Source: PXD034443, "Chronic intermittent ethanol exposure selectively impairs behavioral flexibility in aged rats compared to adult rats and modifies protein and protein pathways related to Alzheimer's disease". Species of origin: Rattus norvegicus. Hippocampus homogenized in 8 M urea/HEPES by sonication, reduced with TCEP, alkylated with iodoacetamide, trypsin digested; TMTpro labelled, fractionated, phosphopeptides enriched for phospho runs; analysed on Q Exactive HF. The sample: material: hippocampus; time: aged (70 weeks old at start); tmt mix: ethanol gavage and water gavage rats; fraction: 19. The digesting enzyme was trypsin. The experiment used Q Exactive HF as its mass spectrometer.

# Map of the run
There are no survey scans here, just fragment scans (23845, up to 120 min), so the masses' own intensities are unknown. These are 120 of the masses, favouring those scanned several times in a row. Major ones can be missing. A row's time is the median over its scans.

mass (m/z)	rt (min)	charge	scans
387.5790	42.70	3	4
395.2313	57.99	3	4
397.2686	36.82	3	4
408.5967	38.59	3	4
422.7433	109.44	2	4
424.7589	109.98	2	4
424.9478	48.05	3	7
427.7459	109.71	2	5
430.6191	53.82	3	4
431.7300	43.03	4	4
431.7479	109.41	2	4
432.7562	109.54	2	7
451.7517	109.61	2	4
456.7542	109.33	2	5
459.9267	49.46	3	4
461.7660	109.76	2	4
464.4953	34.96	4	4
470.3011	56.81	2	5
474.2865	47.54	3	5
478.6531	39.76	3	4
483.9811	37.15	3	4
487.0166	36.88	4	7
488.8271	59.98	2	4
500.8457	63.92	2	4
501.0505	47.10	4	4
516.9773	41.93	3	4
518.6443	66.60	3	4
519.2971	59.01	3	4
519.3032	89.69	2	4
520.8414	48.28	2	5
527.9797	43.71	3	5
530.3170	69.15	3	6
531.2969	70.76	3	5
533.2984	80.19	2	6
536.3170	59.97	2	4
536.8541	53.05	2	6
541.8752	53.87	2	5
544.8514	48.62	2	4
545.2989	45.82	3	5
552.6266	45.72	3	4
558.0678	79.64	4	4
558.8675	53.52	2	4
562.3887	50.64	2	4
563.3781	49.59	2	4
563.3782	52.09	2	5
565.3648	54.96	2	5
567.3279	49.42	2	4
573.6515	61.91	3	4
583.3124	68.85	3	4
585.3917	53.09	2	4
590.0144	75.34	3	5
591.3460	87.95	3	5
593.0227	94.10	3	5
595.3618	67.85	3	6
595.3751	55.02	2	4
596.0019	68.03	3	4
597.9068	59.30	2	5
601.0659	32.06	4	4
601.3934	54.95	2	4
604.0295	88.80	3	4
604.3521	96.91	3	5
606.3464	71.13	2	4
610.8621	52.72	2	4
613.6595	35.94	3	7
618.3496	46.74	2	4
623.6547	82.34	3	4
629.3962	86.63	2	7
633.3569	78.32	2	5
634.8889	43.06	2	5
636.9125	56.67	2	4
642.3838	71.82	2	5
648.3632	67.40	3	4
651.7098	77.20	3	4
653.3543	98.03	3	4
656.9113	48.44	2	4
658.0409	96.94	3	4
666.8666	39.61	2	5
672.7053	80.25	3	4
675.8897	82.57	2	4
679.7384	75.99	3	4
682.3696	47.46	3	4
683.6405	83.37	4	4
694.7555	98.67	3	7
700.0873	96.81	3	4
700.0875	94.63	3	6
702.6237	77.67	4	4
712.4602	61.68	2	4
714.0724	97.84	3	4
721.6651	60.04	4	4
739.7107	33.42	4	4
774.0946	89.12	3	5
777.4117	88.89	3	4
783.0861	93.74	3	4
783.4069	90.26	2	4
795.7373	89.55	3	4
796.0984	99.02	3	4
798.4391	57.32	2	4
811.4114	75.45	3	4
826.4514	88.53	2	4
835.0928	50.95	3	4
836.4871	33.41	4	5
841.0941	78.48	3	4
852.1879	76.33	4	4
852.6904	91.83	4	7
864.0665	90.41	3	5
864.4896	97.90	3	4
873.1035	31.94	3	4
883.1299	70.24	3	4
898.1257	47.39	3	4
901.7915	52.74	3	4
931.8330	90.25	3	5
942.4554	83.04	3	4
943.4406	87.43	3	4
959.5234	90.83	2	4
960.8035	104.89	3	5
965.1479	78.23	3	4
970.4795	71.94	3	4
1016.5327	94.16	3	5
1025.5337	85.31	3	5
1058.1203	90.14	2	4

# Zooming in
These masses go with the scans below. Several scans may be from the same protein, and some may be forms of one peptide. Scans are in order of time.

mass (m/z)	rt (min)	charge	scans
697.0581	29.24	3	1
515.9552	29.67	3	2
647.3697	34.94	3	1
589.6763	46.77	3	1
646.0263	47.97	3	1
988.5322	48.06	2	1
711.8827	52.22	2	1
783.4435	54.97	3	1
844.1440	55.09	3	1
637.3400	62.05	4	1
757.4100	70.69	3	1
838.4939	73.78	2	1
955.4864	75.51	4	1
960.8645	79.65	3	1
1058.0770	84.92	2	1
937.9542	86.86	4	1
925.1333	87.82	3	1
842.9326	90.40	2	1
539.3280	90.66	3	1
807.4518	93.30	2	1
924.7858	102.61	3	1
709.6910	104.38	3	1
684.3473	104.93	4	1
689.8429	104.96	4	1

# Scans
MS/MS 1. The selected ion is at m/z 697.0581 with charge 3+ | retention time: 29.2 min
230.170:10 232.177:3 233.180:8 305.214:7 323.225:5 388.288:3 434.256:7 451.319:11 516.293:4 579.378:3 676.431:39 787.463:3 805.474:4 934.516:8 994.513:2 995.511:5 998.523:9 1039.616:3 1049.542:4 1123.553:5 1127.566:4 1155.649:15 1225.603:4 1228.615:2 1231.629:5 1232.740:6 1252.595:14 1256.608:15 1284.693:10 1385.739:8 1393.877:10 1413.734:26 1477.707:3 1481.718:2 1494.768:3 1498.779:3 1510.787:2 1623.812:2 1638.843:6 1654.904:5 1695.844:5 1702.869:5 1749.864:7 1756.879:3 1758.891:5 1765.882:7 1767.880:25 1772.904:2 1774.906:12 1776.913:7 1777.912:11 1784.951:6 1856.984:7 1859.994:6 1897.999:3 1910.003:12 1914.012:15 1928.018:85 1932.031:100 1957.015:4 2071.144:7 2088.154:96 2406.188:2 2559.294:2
Peptide call: (+304.21)-ESSK(+304.21)DEEPQK(+304.21) (99%)
Source protein: Microtubule-associated protein 2 (Map2, P15146)
Ions assigned: {"y1": 451.319, "y2": 579.378, "y3": 676.431, "y4": 805.474, "y5": 934.516, "y6": 1049.542, "b1": 434.256, "b5": 1155.649, "b6": 1284.693, "b7": 1413.734, "b8": 1510.787, "b9": 1638.843, "y4-H2O": 787.463, "a7": 1385.739, "intact tag": 305.214}

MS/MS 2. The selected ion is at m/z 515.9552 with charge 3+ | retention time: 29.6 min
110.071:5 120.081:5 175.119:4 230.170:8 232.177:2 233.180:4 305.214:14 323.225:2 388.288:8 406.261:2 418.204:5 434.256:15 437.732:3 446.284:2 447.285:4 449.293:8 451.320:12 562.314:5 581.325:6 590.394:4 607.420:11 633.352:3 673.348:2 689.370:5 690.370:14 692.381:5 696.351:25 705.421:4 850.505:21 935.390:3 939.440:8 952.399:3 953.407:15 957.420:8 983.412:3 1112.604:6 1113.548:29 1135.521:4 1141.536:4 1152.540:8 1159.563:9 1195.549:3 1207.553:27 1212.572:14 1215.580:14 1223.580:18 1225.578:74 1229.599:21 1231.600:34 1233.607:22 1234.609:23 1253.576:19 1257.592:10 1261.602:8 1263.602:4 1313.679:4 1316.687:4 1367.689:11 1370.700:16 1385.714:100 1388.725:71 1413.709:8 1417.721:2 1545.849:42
Peptide call: (+304.21)-EFDQDRK(+304.21) (90%)
Source protein: Microtubule-associated protein 2 (Map2, P15146)
Ions assigned: {"y1": 451.320, "y2": 607.420, "y4": 850.505, "y6": 1112.604, "b1": 434.256, "b2": 581.325, "b3": 696.351, "b5": 939.440, "y2-NH3": 590.394, "y3-NH3": 705.421, "a1": 406.261, "precursor": 1545.849, "imm F": 120.081, "intact tag": 305.214}

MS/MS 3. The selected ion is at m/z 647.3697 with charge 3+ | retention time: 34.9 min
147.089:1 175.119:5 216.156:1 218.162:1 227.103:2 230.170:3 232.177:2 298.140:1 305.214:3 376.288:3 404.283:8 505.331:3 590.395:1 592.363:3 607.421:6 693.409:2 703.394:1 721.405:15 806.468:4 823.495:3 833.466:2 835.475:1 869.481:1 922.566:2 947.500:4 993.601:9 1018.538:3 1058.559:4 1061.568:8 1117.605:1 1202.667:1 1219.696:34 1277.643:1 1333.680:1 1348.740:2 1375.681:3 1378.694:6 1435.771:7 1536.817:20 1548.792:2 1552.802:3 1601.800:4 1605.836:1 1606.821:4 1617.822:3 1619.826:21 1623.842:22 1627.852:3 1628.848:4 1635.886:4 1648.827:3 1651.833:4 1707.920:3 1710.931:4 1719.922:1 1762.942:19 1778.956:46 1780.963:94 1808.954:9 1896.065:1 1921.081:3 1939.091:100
Peptide call: (+304.21)-VTSEPEAVSEK(+304.21)R (99%)
Source protein: Microtubule-associated protein 2 (Map2, P15146)
Ions assigned: {"y1": 175.119, "y2": 607.421, "y4": 823.495, "y5": 922.566, "y6": 993.601, "y8": 1219.696, "y9": 1348.740, "y10": 1435.771, "y11": 1536.817, "b1": 404.283, "b2": 505.331, "b3": 592.363, "b4": 721.405, "b6": 947.500, "b7": 1018.538, "b8": 1117.605, "b10": 1333.680, "y2-NH3": 590.395, "y4-NH3": 806.468, "y8-NH3": 1202.667, "b4-H2O": 703.394, "a1": 376.288, "a4": 693.409, "internal PEA": 298.140, "intact tag": 305.214}

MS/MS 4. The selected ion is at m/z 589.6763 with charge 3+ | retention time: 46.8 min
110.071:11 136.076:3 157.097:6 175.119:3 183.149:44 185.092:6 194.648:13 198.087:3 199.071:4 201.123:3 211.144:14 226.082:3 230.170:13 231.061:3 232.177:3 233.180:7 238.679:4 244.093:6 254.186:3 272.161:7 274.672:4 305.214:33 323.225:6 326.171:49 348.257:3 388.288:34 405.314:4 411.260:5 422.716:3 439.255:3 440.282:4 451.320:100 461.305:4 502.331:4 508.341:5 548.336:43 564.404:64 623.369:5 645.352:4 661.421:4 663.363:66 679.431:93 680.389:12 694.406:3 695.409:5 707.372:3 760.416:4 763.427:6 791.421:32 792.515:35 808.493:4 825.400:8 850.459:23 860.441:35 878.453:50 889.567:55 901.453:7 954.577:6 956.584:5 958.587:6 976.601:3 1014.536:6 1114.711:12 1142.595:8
Peptide call: K(+304.21)DDQSPLDIK(+304.21) (98%)
Source protein: Microtubule-associated protein 2 (Map2, P15146)
Ions assigned: {"y1": 451.320, "y2": 564.404, "y3": 679.431, "y4": 792.515, "y5": 889.567, "y6": 976.601, "b2": 548.336, "b2++": 274.672, "b3": 663.363, "b4": 791.421, "b5": 878.453, "y3-H2O": 661.421, "y6-H2O": 958.587, "b3-H2O": 645.352, "b5-H2O": 860.441, "a1": 405.314, "a4": 763.427, "a5": 850.459, "internal SP-CO": 157.097, "internal PL-CO": 183.149, "internal SP": 185.092, "internal PL": 211.144, "internal DD": 231.061, "internal DQ": 244.093, "internal PLD": 326.171, "internal PLDI": 439.255, "intact tag": 305.214}

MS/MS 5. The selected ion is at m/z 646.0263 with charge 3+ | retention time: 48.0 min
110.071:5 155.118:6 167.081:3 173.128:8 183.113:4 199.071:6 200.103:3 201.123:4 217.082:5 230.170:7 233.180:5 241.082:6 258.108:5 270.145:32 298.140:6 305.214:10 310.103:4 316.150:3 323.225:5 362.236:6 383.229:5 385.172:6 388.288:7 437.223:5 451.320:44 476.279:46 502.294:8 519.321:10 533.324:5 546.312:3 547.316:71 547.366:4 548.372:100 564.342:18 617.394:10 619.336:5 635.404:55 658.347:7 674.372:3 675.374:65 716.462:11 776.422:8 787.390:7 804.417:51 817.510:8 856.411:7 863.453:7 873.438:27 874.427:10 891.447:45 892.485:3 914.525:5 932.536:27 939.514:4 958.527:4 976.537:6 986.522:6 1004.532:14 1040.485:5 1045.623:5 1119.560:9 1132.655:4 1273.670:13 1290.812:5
Peptide call: (+304.21)-GNAQESLDT(-18.01)VSPK(+304.21) (70%)
Source protein: Microtubule-associated protein 2 (Map2, P15146), if the peptide is right
Ions assigned: {"y1": 451.320, "y2": 548.372, "y3": 635.404, "y5": 817.510, "y6": 932.536, "y7": 1045.623, "y8": 1132.655, "b1": 362.236, "b2": 476.279, "b3": 547.316, "b4": 675.374, "b5": 804.417, "b6": 891.447, "b7": 1004.532, "b8": 1119.560, "y3-H2O": 617.394, "y4-H2O": 716.462, "y6-H2O": 914.525, "b4-NH3": 658.347, "b5-NH3": 787.390, "b6-H2O": 873.438, "b6-NH3": 874.427, "b7-H2O": 986.522, "a3": 519.321, "a5": 776.422, "a6": 863.453, "a7": 976.537, "internal T(-18.01)V-CO": 155.118, "internal SL-CO": 173.128, "internal T(-18.01)V": 183.113, "internal DT(-18.01)": 199.071, "internal AQ": 200.103, "internal SL": 201.123, "internal ES": 217.082, "internal QE": 258.108, "internal T(-18.01)VS": 270.145, "internal DT(-18.01)V": 298.140, "internal SLD": 316.150, "internal DT(-18.01)VS": 385.172, "intact tag": 305.214}

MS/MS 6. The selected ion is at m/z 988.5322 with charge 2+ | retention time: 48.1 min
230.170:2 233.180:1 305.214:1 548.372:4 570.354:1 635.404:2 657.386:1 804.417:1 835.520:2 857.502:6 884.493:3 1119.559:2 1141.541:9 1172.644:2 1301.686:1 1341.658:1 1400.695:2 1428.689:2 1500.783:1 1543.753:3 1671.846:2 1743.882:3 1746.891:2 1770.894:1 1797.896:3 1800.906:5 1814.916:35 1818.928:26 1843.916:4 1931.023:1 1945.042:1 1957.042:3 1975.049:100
Peptide call: (+304.21)-GNAQESLDTVSPK(+304.21), carrying a sodium ion in place of a proton (+21.982 Da) at an undetermined site (40%)
Source protein: Microtubule-associated protein 2 (Map2, P15146), if the peptide is right
Ions assigned: {"y2": 548.372, "y3": 635.404, "y5": 835.520, "y8": 1172.644, "y9": 1301.686, "y11": 1500.783, "b5": 804.417, "b8": 1141.541, "b10": 1341.658, "b11": 1428.689, "a11": 1400.695, "intact tag": 305.214}

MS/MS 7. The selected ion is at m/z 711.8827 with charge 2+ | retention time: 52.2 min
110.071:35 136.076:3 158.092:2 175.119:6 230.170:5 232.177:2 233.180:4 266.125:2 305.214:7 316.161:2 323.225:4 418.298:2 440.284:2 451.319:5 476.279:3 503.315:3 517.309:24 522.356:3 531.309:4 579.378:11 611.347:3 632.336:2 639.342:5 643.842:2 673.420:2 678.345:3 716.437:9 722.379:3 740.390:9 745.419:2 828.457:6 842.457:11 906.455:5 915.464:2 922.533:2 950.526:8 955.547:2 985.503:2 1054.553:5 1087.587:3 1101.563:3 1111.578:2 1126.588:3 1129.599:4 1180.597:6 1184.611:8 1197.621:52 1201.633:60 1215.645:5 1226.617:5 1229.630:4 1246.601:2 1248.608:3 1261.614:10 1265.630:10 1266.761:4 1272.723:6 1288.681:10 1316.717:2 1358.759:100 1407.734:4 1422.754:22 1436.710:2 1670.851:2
Peptide call: (+304.21)-PEM(+15.99)LDLAGTR (80%)
Source protein: Microtubule-associated protein 2 (Map2, P15146), if the peptide is right
Ions assigned: {"y1": 175.119, "y5": 517.309, "y6": 632.336, "y7": 745.419, "b2": 531.309, "b3": 678.345, "b5": 906.455, "y1-NH3": 158.092, "y3-NH3": 316.161, "y8-CH4SO": 828.457, "b5-CH4SO": 842.457, "b6-CH4SO": 955.547, "a2": 503.315, "precursor": 1422.754, "intact tag": 305.214}

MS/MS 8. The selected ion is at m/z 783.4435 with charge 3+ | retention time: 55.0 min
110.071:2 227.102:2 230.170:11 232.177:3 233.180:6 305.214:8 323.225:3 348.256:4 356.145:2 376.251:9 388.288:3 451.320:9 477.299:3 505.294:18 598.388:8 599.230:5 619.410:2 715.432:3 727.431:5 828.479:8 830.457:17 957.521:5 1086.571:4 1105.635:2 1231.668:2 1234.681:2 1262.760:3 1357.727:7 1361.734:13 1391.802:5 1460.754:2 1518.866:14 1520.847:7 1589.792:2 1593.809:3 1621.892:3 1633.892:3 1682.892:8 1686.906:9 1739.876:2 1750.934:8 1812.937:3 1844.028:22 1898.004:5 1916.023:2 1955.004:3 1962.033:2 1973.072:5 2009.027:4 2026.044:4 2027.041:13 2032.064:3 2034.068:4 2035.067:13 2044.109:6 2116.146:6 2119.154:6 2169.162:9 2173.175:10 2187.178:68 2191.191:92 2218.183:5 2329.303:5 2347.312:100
Peptide call: (+304.21)-AEPLDK(+304.21)EETEFK(+304.21) (99%)
Source protein: Microtubule-associated protein 2 (Map2, P15146)
Ions assigned: {"y1": 451.320, "y2": 598.388, "y3": 727.431, "y4": 828.479, "y5": 957.521, "y6": 1086.571, "y7": 1518.866, "y8": 1633.892, "y10": 1844.028, "y11": 1973.072, "b1": 376.251, "b2": 505.294, "b4": 715.432, "b5": 830.457, "b6": 1262.760, "b7": 1391.802, "b8": 1520.847, "b9": 1621.892, "b10": 1750.934, "b11": 1898.004, "a1": 348.256, "a2": 477.299, "intact tag": 305.214}

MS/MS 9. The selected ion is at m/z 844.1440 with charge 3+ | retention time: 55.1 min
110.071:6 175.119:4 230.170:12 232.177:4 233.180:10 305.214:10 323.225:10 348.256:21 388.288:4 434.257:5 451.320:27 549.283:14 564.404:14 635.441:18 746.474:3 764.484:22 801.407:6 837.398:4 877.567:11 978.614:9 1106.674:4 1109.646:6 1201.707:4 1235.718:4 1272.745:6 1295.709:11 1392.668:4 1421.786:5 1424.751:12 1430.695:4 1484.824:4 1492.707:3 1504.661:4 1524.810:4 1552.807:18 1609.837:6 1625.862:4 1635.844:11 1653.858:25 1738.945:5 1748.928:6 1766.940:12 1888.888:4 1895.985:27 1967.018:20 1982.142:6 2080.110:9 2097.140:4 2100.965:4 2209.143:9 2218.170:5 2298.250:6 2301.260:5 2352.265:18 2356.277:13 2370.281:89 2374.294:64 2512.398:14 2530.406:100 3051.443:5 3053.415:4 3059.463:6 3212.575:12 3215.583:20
Peptide call: (+304.21)-EDQK(+304.21)GEEQTIEALK(+304.21) (99%)
Source protein: Microtubule-associated protein 2 (Map2, P15146) (or a close relative)
Ions assigned: {"y1": 451.320, "y2": 564.404, "y3": 635.441, "y4": 764.484, "y5": 877.567, "y6": 978.614, "y7": 1106.674, "y8": 1235.718, "y10": 1421.786, "y12": 1982.142, "b1": 434.257, "b2": 549.283, "b4": 1109.646, "b6": 1295.709, "b7": 1424.751, "b8": 1552.807, "b9": 1653.858, "b10": 1766.940, "b11": 1895.985, "b12": 1967.018, "b13": 2080.110, "y4-H2O": 746.474, "b9-H2O": 1635.844, "b10-H2O": 1748.928, "a8": 1524.810, "a9": 1625.862, "a10": 1738.945, "precursor": 2530.406, "intact tag": 305.214}

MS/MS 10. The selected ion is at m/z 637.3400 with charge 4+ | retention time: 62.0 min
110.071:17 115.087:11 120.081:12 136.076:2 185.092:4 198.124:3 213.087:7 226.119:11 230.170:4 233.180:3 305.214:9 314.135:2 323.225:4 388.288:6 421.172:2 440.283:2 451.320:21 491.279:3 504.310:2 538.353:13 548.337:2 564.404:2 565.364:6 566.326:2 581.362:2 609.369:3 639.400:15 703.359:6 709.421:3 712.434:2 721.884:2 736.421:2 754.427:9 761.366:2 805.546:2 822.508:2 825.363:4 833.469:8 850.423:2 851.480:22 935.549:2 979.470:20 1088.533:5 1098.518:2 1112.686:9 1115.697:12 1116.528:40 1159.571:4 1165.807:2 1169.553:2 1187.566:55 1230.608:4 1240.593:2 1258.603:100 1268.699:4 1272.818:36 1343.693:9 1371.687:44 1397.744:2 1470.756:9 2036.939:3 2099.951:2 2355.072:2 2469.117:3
Peptide call: (+304.21)-PGEDFEHAALVPQPDTSK(+304.21) (99%)
Source protein: Microtubule-associated protein 2 (Map2, P15146)
Ions assigned: {"y1": 451.320, "y2": 538.353, "y3": 639.400, "y4": 754.427, "y5": 851.480, "b4": 703.359, "b5": 850.423, "b6": 979.470, "b7": 1116.528, "b8": 1187.566, "b9": 1258.603, "b10": 1371.687, "b11": 1470.756, "y4-H2O": 736.421, "y5-H2O": 833.469, "b7-H2O": 1098.518, "b8-H2O": 1169.553, "b9-H2O": 1240.593, "a7": 1088.533, "a8": 1159.571, "a9": 1230.608, "a10": 1343.693, "internal PD-CO": 185.092, "internal PQ-CO": 198.124, "internal PD": 213.087, "internal PQ": 226.119, "internal PDT": 314.135, "imm H": 110.071, "imm F": 120.081, "intact tag": 305.214}

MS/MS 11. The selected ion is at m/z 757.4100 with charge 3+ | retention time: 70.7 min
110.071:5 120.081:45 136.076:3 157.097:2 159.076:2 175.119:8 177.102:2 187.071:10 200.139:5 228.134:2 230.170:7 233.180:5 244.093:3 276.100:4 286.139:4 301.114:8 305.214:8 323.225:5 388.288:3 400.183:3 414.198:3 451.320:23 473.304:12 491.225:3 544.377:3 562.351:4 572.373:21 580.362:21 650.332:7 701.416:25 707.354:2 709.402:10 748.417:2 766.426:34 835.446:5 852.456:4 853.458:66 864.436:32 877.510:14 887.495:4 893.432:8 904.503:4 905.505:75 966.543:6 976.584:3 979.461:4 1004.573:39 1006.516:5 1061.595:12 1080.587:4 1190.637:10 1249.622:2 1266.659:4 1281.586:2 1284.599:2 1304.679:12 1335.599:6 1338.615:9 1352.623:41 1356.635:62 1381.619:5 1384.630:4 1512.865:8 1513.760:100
Peptide call: (+304.21)-PAVEGFVGENISGEEK(+304.21) (99%)
Source protein: Microtubule-associated protein 2 (Map2, P15146)
Ions assigned: {"y1": 451.320, "y2": 580.362, "y3": 709.402, "y4": 766.426, "y5": 853.458, "y6": 966.543, "y7": 1080.587, "y9": 1266.659, "b2": 473.304, "b3": 572.373, "b4": 701.416, "b6": 905.505, "b7": 1004.573, "b8": 1061.595, "b9": 1190.637, "b10": 1304.679, "y2-H2O": 562.351, "y4-H2O": 748.417, "y5-H2O": 835.446, "y9-NH3": 1249.622, "b6-H2O": 887.495, "a3": 544.377, "a6": 877.510, "a7": 976.584, "internal VG": 157.097, "internal EG-CO": 159.076, "internal EG": 187.071, "internal NI-CO": 200.139, "internal NI": 228.134, "internal EN": 244.093, "internal VEG": 286.139, "internal GEN": 301.114, "internal VGEN": 400.183, "internal GENI": 414.198, "imm F": 120.081, "intact tag": 305.214}

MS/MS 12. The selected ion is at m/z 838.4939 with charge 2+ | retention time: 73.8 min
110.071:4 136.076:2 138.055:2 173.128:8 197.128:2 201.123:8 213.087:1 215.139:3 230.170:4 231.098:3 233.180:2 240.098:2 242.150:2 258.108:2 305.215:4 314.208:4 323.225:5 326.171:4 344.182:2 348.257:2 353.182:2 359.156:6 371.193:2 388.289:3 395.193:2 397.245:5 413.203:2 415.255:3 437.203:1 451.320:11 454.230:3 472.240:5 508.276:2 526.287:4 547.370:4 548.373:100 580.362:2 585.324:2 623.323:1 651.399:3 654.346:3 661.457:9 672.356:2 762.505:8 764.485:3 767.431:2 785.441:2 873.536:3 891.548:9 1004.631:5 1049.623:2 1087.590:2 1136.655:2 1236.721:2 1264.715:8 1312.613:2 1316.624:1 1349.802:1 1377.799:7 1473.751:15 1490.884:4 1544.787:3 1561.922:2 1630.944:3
Peptide call: SILTEQLETIPK(+304.21) (99%)
Source protein: Microtubule-associated protein 2 (Map2, P15146)
Ions assigned: {"y1": 451.320, "y2": 548.373, "y3": 661.457, "y4": 762.505, "y5": 891.548, "y6": 1004.631, "b2": 201.123, "b3": 314.208, "b4": 415.255, "b6": 672.356, "b7": 785.441, "y5-H2O": 873.536, "b4-H2O": 397.245, "b5-H2O": 526.287, "b6-H2O": 654.346, "b7-H2O": 767.431, "a2": 173.128, "internal LT-H2O": 197.128, "internal TE-H2O": 213.087, "internal LT": 215.139, "internal TE": 231.098, "internal EQ-H2O": 240.098, "internal QL": 242.150, "internal EQ": 258.108, "internal LTE-H2O": 326.171, "internal LTE": 344.182, "internal EQL-H2O": 353.182, "internal TEQ": 359.156, "internal EQL": 371.193, "internal LTEQ": 472.240, "intact tag": 305.215}

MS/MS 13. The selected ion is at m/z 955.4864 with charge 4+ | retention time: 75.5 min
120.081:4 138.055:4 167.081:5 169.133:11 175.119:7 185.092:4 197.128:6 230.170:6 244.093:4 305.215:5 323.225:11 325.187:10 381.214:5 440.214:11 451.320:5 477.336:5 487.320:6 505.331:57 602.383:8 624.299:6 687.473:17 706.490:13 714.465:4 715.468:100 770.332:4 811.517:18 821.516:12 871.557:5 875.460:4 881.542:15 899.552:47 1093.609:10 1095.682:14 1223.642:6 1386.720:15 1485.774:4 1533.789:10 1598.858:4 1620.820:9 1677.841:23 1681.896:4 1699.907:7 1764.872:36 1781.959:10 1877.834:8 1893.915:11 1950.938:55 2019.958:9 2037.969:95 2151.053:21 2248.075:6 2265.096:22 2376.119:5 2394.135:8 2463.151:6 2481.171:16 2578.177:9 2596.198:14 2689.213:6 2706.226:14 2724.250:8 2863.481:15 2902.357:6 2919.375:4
Peptide call: (+304.21)-TVPLPSPVQDSENLSGESGSFYEGTDDK(+304.21)VR (99%)
Source protein: Microtubule-associated protein 2 (Map2, P15146)
Ions assigned: {"y1": 175.119, "y3": 706.490, "y4": 821.516, "y9": 1386.720, "y10": 1533.789, "y11": 1620.820, "y12": 1677.841, "y13": 1764.872, "y14": 1893.915, "y15": 1950.938, "y16": 2037.969, "y17": 2151.053, "y18": 2265.096, "y19": 2394.135, "y20": 2481.171, "y21": 2596.198, "y22": 2724.250, "b2": 505.331, "b3": 602.383, "b4": 715.468, "b6": 899.552, "b8": 1095.682, "b14": 1781.959, "y16-H2O": 2019.958, "y18-NH3": 2248.075, "y19-H2O": 2376.119, "y20-H2O": 2463.151, "y21-H2O": 2578.177, "y22-H2O": 2706.226, "y24-H2O": 2902.357, "b2-H2O": 487.320, "b6-H2O": 881.542, "a2": 477.336, "a4": 687.473, "a6": 871.557, "internal PS-H2O": 167.081, "internal VP-CO": 169.133, "internal PS": 185.092, "internal VP": 197.128, "internal QD": 244.093, "internal PVQ": 325.187, "internal PSPV": 381.214, "internal PVQD": 440.214, "internal PSPVQD": 624.299, "imm F": 120.081, "intact tag": 305.215}

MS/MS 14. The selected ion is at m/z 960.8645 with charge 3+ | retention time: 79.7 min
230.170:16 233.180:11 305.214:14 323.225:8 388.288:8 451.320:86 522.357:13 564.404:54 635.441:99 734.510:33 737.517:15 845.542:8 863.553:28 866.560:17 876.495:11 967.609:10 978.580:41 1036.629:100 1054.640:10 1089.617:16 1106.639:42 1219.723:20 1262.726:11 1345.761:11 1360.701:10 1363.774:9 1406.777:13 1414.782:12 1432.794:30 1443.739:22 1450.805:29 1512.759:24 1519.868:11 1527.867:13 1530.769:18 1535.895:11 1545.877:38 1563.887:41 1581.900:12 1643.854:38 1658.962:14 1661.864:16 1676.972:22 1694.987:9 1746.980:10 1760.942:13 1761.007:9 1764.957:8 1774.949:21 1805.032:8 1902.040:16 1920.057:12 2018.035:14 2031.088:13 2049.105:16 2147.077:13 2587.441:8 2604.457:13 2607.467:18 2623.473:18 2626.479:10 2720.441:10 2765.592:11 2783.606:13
Peptide call: (+304.21)-K(+304.21)ETS(+79.97)PETSLIQDEVALK(+304.21) (95%)
Source protein: Microtubule-associated protein 2 (Map2, P15146)
Ions assigned: {"y1": 451.320, "y2": 564.404, "y3": 635.441, "y4": 734.510, "y5": 863.553, "y6": 978.580, "y7": 1106.639, "y8": 1219.723, "y13": 1746.980, "b1": 737.517, "b2": 866.560, "b3": 967.609, "b6": 1360.701, "b9": 1661.864, "b10": 1774.949, "b12": 2018.035, "b13": 2147.077, "y5-H2O": 845.542, "y7-NH3": 1089.617, "b4-H3PO4": 1036.629, "b6-H3PO4": 1262.726, "b7-H3PO4": 1363.774, "b7-H2O": 1443.739, "b8-H3PO4": 1450.805, "b8-H2O": 1530.769, "b9-H3PO4": 1563.887, "b9-H2O": 1643.854, "b10-H3PO4": 1676.972, "b11-H3PO4": 1805.032, "b12-H3PO4": 1920.057, "b13-H3PO4": 2049.105, "intact tag": 305.214}

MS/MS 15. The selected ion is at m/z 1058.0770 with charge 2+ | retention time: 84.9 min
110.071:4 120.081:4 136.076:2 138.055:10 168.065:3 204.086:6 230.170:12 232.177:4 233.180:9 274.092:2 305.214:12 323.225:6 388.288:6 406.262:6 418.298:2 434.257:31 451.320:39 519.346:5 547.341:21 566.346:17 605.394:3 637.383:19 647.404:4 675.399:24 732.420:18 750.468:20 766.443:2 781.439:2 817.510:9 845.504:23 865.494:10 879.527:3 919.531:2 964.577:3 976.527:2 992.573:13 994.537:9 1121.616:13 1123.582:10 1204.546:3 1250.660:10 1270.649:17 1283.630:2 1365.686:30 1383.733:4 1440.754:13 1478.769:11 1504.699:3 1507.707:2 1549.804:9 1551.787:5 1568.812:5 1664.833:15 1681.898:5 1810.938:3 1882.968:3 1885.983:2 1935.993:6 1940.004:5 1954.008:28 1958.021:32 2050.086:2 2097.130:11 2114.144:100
Peptide call: (+304.21)-EIQGLFEEDIADK(+304.21) (99%)
Source protein: Microtubule-associated protein 2 (Map2, P15146)
Ions assigned: {"y1": 451.320, "y2": 566.346, "y3": 637.383, "y4": 750.468, "y5": 865.494, "y6": 994.537, "y7": 1123.582, "y8": 1270.649, "y9": 1383.733, "y10": 1440.754, "y11": 1568.812, "y12": 1681.898, "b1": 434.257, "b2": 547.341, "b3": 675.399, "b4": 732.420, "b5": 845.504, "b6": 992.573, "b7": 1121.616, "b8": 1250.660, "b9": 1365.686, "b10": 1478.769, "b11": 1549.804, "b12": 1664.833, "y6-H2O": 976.527, "y11-NH3": 1551.787, "a1": 406.262, "a2": 519.346, "a3": 647.404, "a5": 817.510, "a6": 964.577, "imm F": 120.081, "intact tag": 305.214}

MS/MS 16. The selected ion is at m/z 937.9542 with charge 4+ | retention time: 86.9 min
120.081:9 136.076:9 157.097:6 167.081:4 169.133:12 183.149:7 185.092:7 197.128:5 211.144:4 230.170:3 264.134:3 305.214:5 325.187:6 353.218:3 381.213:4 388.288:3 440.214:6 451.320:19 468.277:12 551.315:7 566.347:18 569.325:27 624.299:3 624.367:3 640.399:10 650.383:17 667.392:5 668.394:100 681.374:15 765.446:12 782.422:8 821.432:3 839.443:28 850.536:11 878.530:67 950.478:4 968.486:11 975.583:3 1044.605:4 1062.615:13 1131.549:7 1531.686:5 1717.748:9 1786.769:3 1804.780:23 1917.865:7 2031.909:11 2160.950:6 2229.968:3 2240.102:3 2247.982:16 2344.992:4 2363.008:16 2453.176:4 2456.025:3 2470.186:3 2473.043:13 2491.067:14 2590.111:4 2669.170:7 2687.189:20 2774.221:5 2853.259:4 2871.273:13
Peptide call: (+304.21)-YTVPLPSPVQDSENLSGESGSFYEGTDDK(+304.21), carrying a sodium ion in place of a proton (+21.982 Da) at an undetermined site (90%)
Source protein: Microtubule-associated protein 2 (Map2, P15146)
Ions assigned: {"y1": 451.320, "y2": 566.347, "y3": 681.374, "y4": 782.422, "y5": 839.443, "y6": 968.486, "y7": 1131.549, "y13": 1717.748, "y14": 1804.780, "y15": 1917.865, "y16": 2031.909, "y17": 2160.950, "y18": 2247.982, "y19": 2363.008, "y20": 2491.067, "y22": 2687.189, "y23": 2774.221, "y24": 2871.273, "b1": 468.277, "b2": 569.325, "b3": 668.394, "b4": 765.446, "b5": 878.530, "b6": 975.583, "b7": 1062.615, "b18": 2240.102, "y5-H2O": 821.432, "y6-H2O": 950.478, "y14-H2O": 1786.769, "y18-H2O": 2229.968, "y19-H2O": 2344.992, "y20-H2O": 2473.043, "y22-H2O": 2669.170, "y24-H2O": 2853.259, "b2-H2O": 551.315, "b3-H2O": 650.383, "b7-H2O": 1044.605, "b21-H2O": 2453.176, "a3": 640.399, "a5": 850.536, "internal PS-CO": 157.097, "internal PS-H2O": 167.081, "internal VP-CO": 169.133, "internal PL-CO": 183.149, "internal PS": 185.092, "internal VP": 197.128, "internal PL": 211.144, "internal PVQ": 325.187, "internal PSPV": 381.213, "internal PVQD": 440.214, "internal PSPVQD": 624.299, "imm F": 120.081, "imm Y": 136.076, "intact tag": 305.214}

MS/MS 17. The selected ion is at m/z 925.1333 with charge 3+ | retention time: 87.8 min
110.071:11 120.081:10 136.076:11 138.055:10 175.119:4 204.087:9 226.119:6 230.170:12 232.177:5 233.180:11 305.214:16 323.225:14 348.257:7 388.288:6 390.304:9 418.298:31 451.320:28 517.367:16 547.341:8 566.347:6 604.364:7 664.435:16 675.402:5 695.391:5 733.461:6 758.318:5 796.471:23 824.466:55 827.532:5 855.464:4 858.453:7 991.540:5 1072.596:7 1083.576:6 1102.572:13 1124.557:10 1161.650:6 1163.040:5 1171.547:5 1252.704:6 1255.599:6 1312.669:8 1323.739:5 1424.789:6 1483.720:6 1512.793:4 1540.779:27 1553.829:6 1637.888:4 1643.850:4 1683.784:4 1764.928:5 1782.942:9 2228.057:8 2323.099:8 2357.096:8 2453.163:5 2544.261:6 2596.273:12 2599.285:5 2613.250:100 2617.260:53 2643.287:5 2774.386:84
Peptide call: (+304.21)-LEGAGSATVAEVEMPFYEDK(+304.21) and a sodium ion in place of a proton (+21.982 Da), position not fixed by the fragments (90%)
Source protein: Microtubule-associated protein 2 (Map2, P15146)
Ions assigned: {"y1": 451.320, "y2": 566.347, "y3": 695.391, "y4": 858.453, "y6": 1102.572, "y9": 1483.720, "y11": 1683.784, "b1": 418.298, "b2": 547.341, "b3": 604.364, "b4": 675.402, "b8": 991.540, "b10": 1161.650, "b13": 1540.779, "b9-H2O": 1072.596, "a1": 390.304, "a13": 1512.793, "imm F": 120.081, "imm Y": 136.076, "intact tag": 305.214}

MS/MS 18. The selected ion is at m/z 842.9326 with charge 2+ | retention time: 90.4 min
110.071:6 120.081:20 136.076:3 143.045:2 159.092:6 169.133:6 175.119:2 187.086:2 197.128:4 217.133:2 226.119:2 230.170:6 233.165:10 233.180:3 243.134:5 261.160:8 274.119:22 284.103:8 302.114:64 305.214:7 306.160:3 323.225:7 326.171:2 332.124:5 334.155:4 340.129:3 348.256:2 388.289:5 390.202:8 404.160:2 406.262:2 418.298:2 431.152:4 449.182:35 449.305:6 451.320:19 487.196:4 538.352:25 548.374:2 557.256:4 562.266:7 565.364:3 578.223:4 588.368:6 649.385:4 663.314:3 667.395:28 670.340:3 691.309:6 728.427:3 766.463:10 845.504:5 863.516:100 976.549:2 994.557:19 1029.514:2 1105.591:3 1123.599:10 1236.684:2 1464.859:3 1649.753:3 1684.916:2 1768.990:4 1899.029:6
Peptide call: DWFIEMPVESK(+304.21) (99%)
Source protein: Microtubule-associated protein 2 (Map2, P15146)
Ions assigned: {"y1": 451.320, "y2": 538.352, "y3": 667.395, "y4": 766.463, "y5": 863.516, "y6": 994.557, "y7": 1123.599, "y8": 1236.684, "b2": 302.114, "b3": 449.182, "b4": 562.266, "b5": 691.309, "y3-H2O": 649.385, "y5-H2O": 845.504, "y6-H2O": 976.549, "y7-H2O": 1105.591, "b2-H2O": 284.103, "a2": 274.119, "a5": 663.314, "internal PV-CO": 169.133, "internal PV": 197.128, "internal FI-CO": 233.165, "internal IE": 243.134, "internal FI": 261.160, "internal WF-CO": 306.160, "internal PVE": 326.171, "internal WF": 334.155, "internal FIE": 390.202, "imm F": 120.081, "imm W": 159.092, "intact tag": 305.214}

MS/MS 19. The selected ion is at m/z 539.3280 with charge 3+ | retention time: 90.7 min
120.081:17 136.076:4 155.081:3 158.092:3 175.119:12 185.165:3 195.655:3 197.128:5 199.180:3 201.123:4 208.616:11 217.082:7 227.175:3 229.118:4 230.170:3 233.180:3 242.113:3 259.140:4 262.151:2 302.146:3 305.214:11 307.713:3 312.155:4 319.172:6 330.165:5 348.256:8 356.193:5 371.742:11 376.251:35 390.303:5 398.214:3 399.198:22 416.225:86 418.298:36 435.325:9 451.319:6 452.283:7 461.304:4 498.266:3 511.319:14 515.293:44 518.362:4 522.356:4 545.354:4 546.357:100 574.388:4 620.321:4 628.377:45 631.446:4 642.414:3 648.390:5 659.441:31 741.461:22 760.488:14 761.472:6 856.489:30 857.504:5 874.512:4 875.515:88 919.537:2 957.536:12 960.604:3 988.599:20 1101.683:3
Peptide call: (+304.21)-LQITDLLVPGSR (99%)
Source protein: Microtubule-associated protein 2 (Map2, P15146)
Ions assigned: {"y1": 175.119, "y2": 262.151, "y3": 319.172, "y4": 416.225, "y4++": 208.616, "y5": 515.293, "y6": 628.377, "y7": 741.461, "y8": 856.489, "y9": 957.536, "b1": 418.298, "b2": 546.357, "b3": 659.441, "b4": 760.488, "b5": 875.515, "b6": 988.599, "b7": 1101.683, "y1-NH3": 158.092, "y3-NH3": 302.146, "y4-H2O": 398.214, "y4-NH3": 399.198, "y5-NH3": 498.266, "b3-NH3": 642.414, "b5-H2O": 857.504, "a1": 390.303, "a2": 518.362, "a3": 631.446, "a6": 960.604, "internal PG": 155.081, "internal VP": 197.128, "internal LL-CO": 199.180, "internal DL-CO": 201.123, "internal TD": 217.082, "internal LL": 227.175, "internal DL": 229.118, "internal PGS": 242.113, "internal ITD-H2O": 312.155, "internal ITD": 330.165, "intact tag": 305.214}

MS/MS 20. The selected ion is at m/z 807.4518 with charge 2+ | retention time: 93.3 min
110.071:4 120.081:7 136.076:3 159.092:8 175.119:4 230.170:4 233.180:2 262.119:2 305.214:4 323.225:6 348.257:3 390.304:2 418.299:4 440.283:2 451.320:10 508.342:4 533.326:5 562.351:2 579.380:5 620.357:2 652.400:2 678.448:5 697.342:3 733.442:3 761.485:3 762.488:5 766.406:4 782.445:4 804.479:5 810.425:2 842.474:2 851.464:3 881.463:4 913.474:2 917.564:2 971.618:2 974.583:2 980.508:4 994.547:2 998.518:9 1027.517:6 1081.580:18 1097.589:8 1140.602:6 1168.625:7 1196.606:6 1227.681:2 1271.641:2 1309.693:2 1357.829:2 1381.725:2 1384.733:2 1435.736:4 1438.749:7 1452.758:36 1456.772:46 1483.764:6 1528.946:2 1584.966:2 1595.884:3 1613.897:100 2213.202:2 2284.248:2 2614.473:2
Peptide call: (+304.21)-LDSIALGFNFGR (99%)
Source protein: Microtubule-associated protein 2 (Map2, P15146)
Ions assigned: {"y1": 175.119, "y6": 697.342, "y7": 810.425, "y8": 881.463, "y9": 994.547, "y10": 1081.580, "y11": 1196.606, "b1": 418.299, "b2": 533.326, "b3": 620.357, "b4": 733.442, "b5": 804.479, "b6": 917.564, "b7": 974.583, "a1": 390.304, "precursor": 1613.897, "imm F": 120.081, "intact tag": 305.214}

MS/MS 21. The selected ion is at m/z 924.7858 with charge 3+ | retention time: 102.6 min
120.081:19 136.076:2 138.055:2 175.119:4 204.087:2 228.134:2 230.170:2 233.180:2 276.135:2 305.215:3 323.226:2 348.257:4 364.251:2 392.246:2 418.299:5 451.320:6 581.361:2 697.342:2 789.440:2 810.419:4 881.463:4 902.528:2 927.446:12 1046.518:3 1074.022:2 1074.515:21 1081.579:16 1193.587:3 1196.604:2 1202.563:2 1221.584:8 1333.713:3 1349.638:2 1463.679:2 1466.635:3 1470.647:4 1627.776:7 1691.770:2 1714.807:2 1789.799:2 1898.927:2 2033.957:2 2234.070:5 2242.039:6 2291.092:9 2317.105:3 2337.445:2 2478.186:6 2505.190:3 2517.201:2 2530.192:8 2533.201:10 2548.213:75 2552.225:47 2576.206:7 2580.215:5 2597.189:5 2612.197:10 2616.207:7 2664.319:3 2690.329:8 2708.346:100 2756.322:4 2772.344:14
Peptide call: no confident match

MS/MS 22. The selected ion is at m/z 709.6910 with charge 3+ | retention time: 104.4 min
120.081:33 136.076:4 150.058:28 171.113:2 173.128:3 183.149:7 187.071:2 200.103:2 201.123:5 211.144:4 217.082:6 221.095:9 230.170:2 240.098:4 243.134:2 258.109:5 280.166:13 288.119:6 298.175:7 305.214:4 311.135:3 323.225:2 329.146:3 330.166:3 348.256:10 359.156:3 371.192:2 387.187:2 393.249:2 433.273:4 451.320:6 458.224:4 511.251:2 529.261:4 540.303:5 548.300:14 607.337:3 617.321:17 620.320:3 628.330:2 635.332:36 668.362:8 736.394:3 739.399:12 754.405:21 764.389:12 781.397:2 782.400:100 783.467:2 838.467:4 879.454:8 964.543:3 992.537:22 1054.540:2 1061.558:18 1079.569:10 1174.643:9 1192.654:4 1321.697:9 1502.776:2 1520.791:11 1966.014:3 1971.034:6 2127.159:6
Peptide call: (+304.21)-QDSFPISLEQAVTDAAM (99%)
Source protein: Microtubule-associated protein 2 (Map2, P15146)
Ions assigned: {"y1": 150.058, "y2": 221.095, "b1": 433.273, "b2": 548.300, "b3": 635.332, "b4": 782.400, "b5": 879.454, "b6": 992.537, "b7": 1079.569, "b8": 1192.654, "b9": 1321.697, "b11": 1520.791, "b3-H2O": 617.321, "b4-H2O": 764.389, "b7-H2O": 1061.558, "b8-H2O": 1174.643, "b11-H2O": 1502.776, "a3": 607.337, "a4": 754.405, "a6": 964.543, "internal AV": 171.113, "internal IS-CO": 173.128, "internal PI-CO": 183.149, "internal DA": 187.071, "internal QA": 200.103, "internal IS": 201.123, "internal PI": 211.144, "internal TD": 217.082, "internal EQ-H2O": 240.098, "internal LE": 243.134, "internal EQ": 258.109, "internal PIS-H2O": 280.166, "internal TDA": 288.119, "internal PIS": 298.175, "internal EQA-H2O": 311.135, "internal EQA": 329.146, "internal SLE": 330.166, "internal TDAA": 359.156, "internal LEQ": 371.192, "internal AVTD": 387.187, "internal SLEQ": 458.224, "internal PISLE": 540.303, "internal PISLEQ": 668.362, "imm F": 120.081, "intact tag": 305.214}

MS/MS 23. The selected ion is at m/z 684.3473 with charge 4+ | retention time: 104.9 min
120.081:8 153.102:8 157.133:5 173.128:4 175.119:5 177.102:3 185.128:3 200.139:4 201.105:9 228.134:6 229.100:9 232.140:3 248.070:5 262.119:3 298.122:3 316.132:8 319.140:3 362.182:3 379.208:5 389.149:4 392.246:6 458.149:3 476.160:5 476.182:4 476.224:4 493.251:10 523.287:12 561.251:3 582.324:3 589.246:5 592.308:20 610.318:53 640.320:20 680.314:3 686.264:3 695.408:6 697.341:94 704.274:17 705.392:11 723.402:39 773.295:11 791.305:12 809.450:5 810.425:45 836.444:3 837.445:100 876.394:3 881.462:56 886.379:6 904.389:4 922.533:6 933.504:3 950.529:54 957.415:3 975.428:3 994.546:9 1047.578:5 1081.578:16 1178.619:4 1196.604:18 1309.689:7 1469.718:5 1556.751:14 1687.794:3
Against scan 20, this peptide measures about 1120.47 Da heavier. Shared peaks include scan 20's y1, y6, y7, y8, y9, y10 and y11.
Peptide call: (+304.21)-SMSINLPMSC(+57.02)LDSIALGFNFGR (99%)
Source protein: Microtubule-associated protein 2 (Map2, P15146)
Ions assigned: {"y1": 175.119, "y2": 232.140, "y3": 379.208, "y4": 493.251, "y5": 640.320, "y6": 697.341, "y7": 810.425, "y8": 881.462, "y9": 994.546, "y10": 1081.578, "y11": 1196.604, "y12": 1309.689, "y13": 1469.718, "y14": 1556.751, "y15": 1687.794, "b1": 392.246, "b2": 523.287, "b3": 610.318, "b4": 723.402, "b5": 837.445, "b6": 950.529, "b7": 1047.578, "b8": 1178.619, "y3-NH3": 362.182, "y4-NH3": 476.224, "y6-NH3": 680.314, "b3-H2O": 592.308, "b4-H2O": 705.392, "b6-NH3": 933.504, "a3": 582.324, "a4": 695.408, "a5": 809.450, "a6": 922.533, "internal IA-CO": 157.133, "internal IA": 185.128, "internal IN-CO": 200.139, "internal PM-CO": 201.105, "internal IN": 228.134, "internal PM": 229.100, "internal SC(+57.02)": 248.070, "internal FN": 262.119, "internal PMS-H2O": 298.122, "internal PMS": 316.132, "internal GFN": 319.140, "internal C(+57.02)LD": 389.149, "internal PMSC(+57.02)": 476.160, "internal SC(+57.02)LD": 476.182, "internal PMSC(+57.02)L": 589.246, "internal PMSC(+57.02)LD": 704.274, "imm F": 120.081}

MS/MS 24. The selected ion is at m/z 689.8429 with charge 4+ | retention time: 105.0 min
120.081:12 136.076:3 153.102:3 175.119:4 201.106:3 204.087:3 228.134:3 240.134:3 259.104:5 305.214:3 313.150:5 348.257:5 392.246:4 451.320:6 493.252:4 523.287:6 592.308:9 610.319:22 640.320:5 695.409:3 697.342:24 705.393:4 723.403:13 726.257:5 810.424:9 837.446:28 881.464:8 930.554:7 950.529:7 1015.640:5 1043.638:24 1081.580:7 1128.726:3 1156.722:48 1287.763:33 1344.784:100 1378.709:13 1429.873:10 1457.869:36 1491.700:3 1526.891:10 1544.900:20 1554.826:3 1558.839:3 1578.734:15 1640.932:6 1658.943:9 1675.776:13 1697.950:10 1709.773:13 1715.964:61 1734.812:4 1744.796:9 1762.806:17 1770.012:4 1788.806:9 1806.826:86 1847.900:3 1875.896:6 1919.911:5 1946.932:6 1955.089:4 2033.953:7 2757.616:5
Compared with scan 23, the neutral mass is about 21.98 Da heavier. The peaks in common include that scan's b6, y1, y4, y5, y6, y7, y8 and y10. Moved by the same mass: scan 23's y13 to 1491.700, y14 to 1578.734, y15 to 1709.773.
Peptide call: (+304.21)-SMSINLPMSC(+57.02)LDSIALGFNFGR, carrying a sodium ion in place of a proton (+21.982 Da) at an undetermined site (90%)
Source protein: Microtubule-associated protein 2 (Map2, P15146)
Ions assigned: {"y1": 175.119, "y4": 493.252, "y5": 640.320, "y6": 697.342, "y7": 810.424, "y8": 881.464, "y10": 1081.580, "y13": 1491.700, "y14": 1578.734, "y15": 1709.773, "y16": 1806.826, "y17": 1919.911, "y18": 2033.953, "b1": 392.246, "b2": 523.287, "b3": 610.319, "b4": 723.403, "b5": 837.446, "b6": 950.529, "b12": 1675.776, "b13": 1762.806, "b14": 1875.896, "b15": 1946.932, "y16-H2O": 1788.806, "b3-H2O": 592.308, "b4-H2O": 705.393, "b13-H2O": 1744.796, "a4": 695.409, "a13": 1734.812, "a14": 1847.900, "internal IN": 228.134, "internal PMSC(+57.02)LD(+21.98)": 726.257, "imm F": 120.081, "intact tag": 305.214}

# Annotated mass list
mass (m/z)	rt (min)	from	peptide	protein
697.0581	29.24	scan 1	(+304.21)-ESSK(+304.21)DEEPQK(+304.21)	Map2
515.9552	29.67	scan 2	(+304.21)-EFDQDRK(+304.21)	Map2
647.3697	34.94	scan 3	(+304.21)-VTSEPEAVSEK(+304.21)R	Map2
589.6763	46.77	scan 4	K(+304.21)DDQSPLDIK(+304.21)	Map2
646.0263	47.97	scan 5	(+304.21)-GNAQESLDT(-18.01)VSPK(+304.21) (uncertain)	Map2, if the peptide is right
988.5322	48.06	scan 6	(+304.21)-GNAQESLDTVSPK(+304.21), carrying a sodium ion in place of a proton (+21.982 Da) at an undetermined site (only a guess)	Map2, if the peptide is right
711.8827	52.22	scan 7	(+304.21)-PEM(+15.99)LDLAGTR (uncertain)	Map2, if the peptide is right
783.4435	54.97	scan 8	(+304.21)-AEPLDK(+304.21)EETEFK(+304.21)	Map2
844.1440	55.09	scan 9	(+304.21)-EDQK(+304.21)GEEQTIEALK(+304.21)	Map2 (or a close relative)
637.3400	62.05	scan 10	(+304.21)-PGEDFEHAALVPQPDTSK(+304.21)	Map2
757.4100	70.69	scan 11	(+304.21)-PAVEGFVGENISGEEK(+304.21)	Map2
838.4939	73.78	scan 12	SILTEQLETIPK(+304.21)	Map2
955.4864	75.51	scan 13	(+304.21)-TVPLPSPVQDSENLSGESGSFYEGTDDK(+304.21)VR	Map2
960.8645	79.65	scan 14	(+304.21)-K(+304.21)ETS(+79.97)PETSLIQDEVALK(+304.21)	Map2
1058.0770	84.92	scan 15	(+304.21)-EIQGLFEEDIADK(+304.21)	Map2
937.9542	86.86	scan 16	(+304.21)-YTVPLPSPVQDSENLSGESGSFYEGTDDK(+304.21) and a sodium ion in place of a proton (+21.982 Da), position not fixed by the fragments	Map2
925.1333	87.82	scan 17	(+304.21)-LEGAGSATVAEVEMPFYEDK(+304.21) + a sodium ion in place of a proton (+21.982 Da) (site open)	Map2
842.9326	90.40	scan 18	DWFIEMPVESK(+304.21)	Map2
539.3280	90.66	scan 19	(+304.21)-LQITDLLVPGSR	Map2
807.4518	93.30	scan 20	(+304.21)-LDSIALGFNFGR	Map2
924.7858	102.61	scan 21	unknown	-
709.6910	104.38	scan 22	(+304.21)-QDSFPISLEQAVTDAAM	Map2
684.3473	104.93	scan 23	(+304.21)-SMSINLPMSC(+57.02)LDSIALGFNFGR	Map2
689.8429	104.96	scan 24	(+304.21)-SMSINLPMSC(+57.02)LDSIALGFNFGR + a sodium ion in place of a proton (+21.982 Da) (site open)	Map2

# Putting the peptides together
- Scans 1, 2, 3, 4, 8, 9, 10, 11, 12, 13, 14, 15, 16, 17, 18, 19, 20, 22, 23 and 24: 19 peptides of Microtubule-associated protein 2 (Map2, P15146). These scans cover residues 172-183, 188-205, 264-274, 365-374, 398-413, 482-512, 520-544, 547-566, 702-723, 878-908, 952-958, 1047-1056, 1159-1175, 1262-1273 and 1404-1415 of its 1861 residues. 1 of the peptides could also come from a close relative. Scans 5, 6 and 7 may belong here too.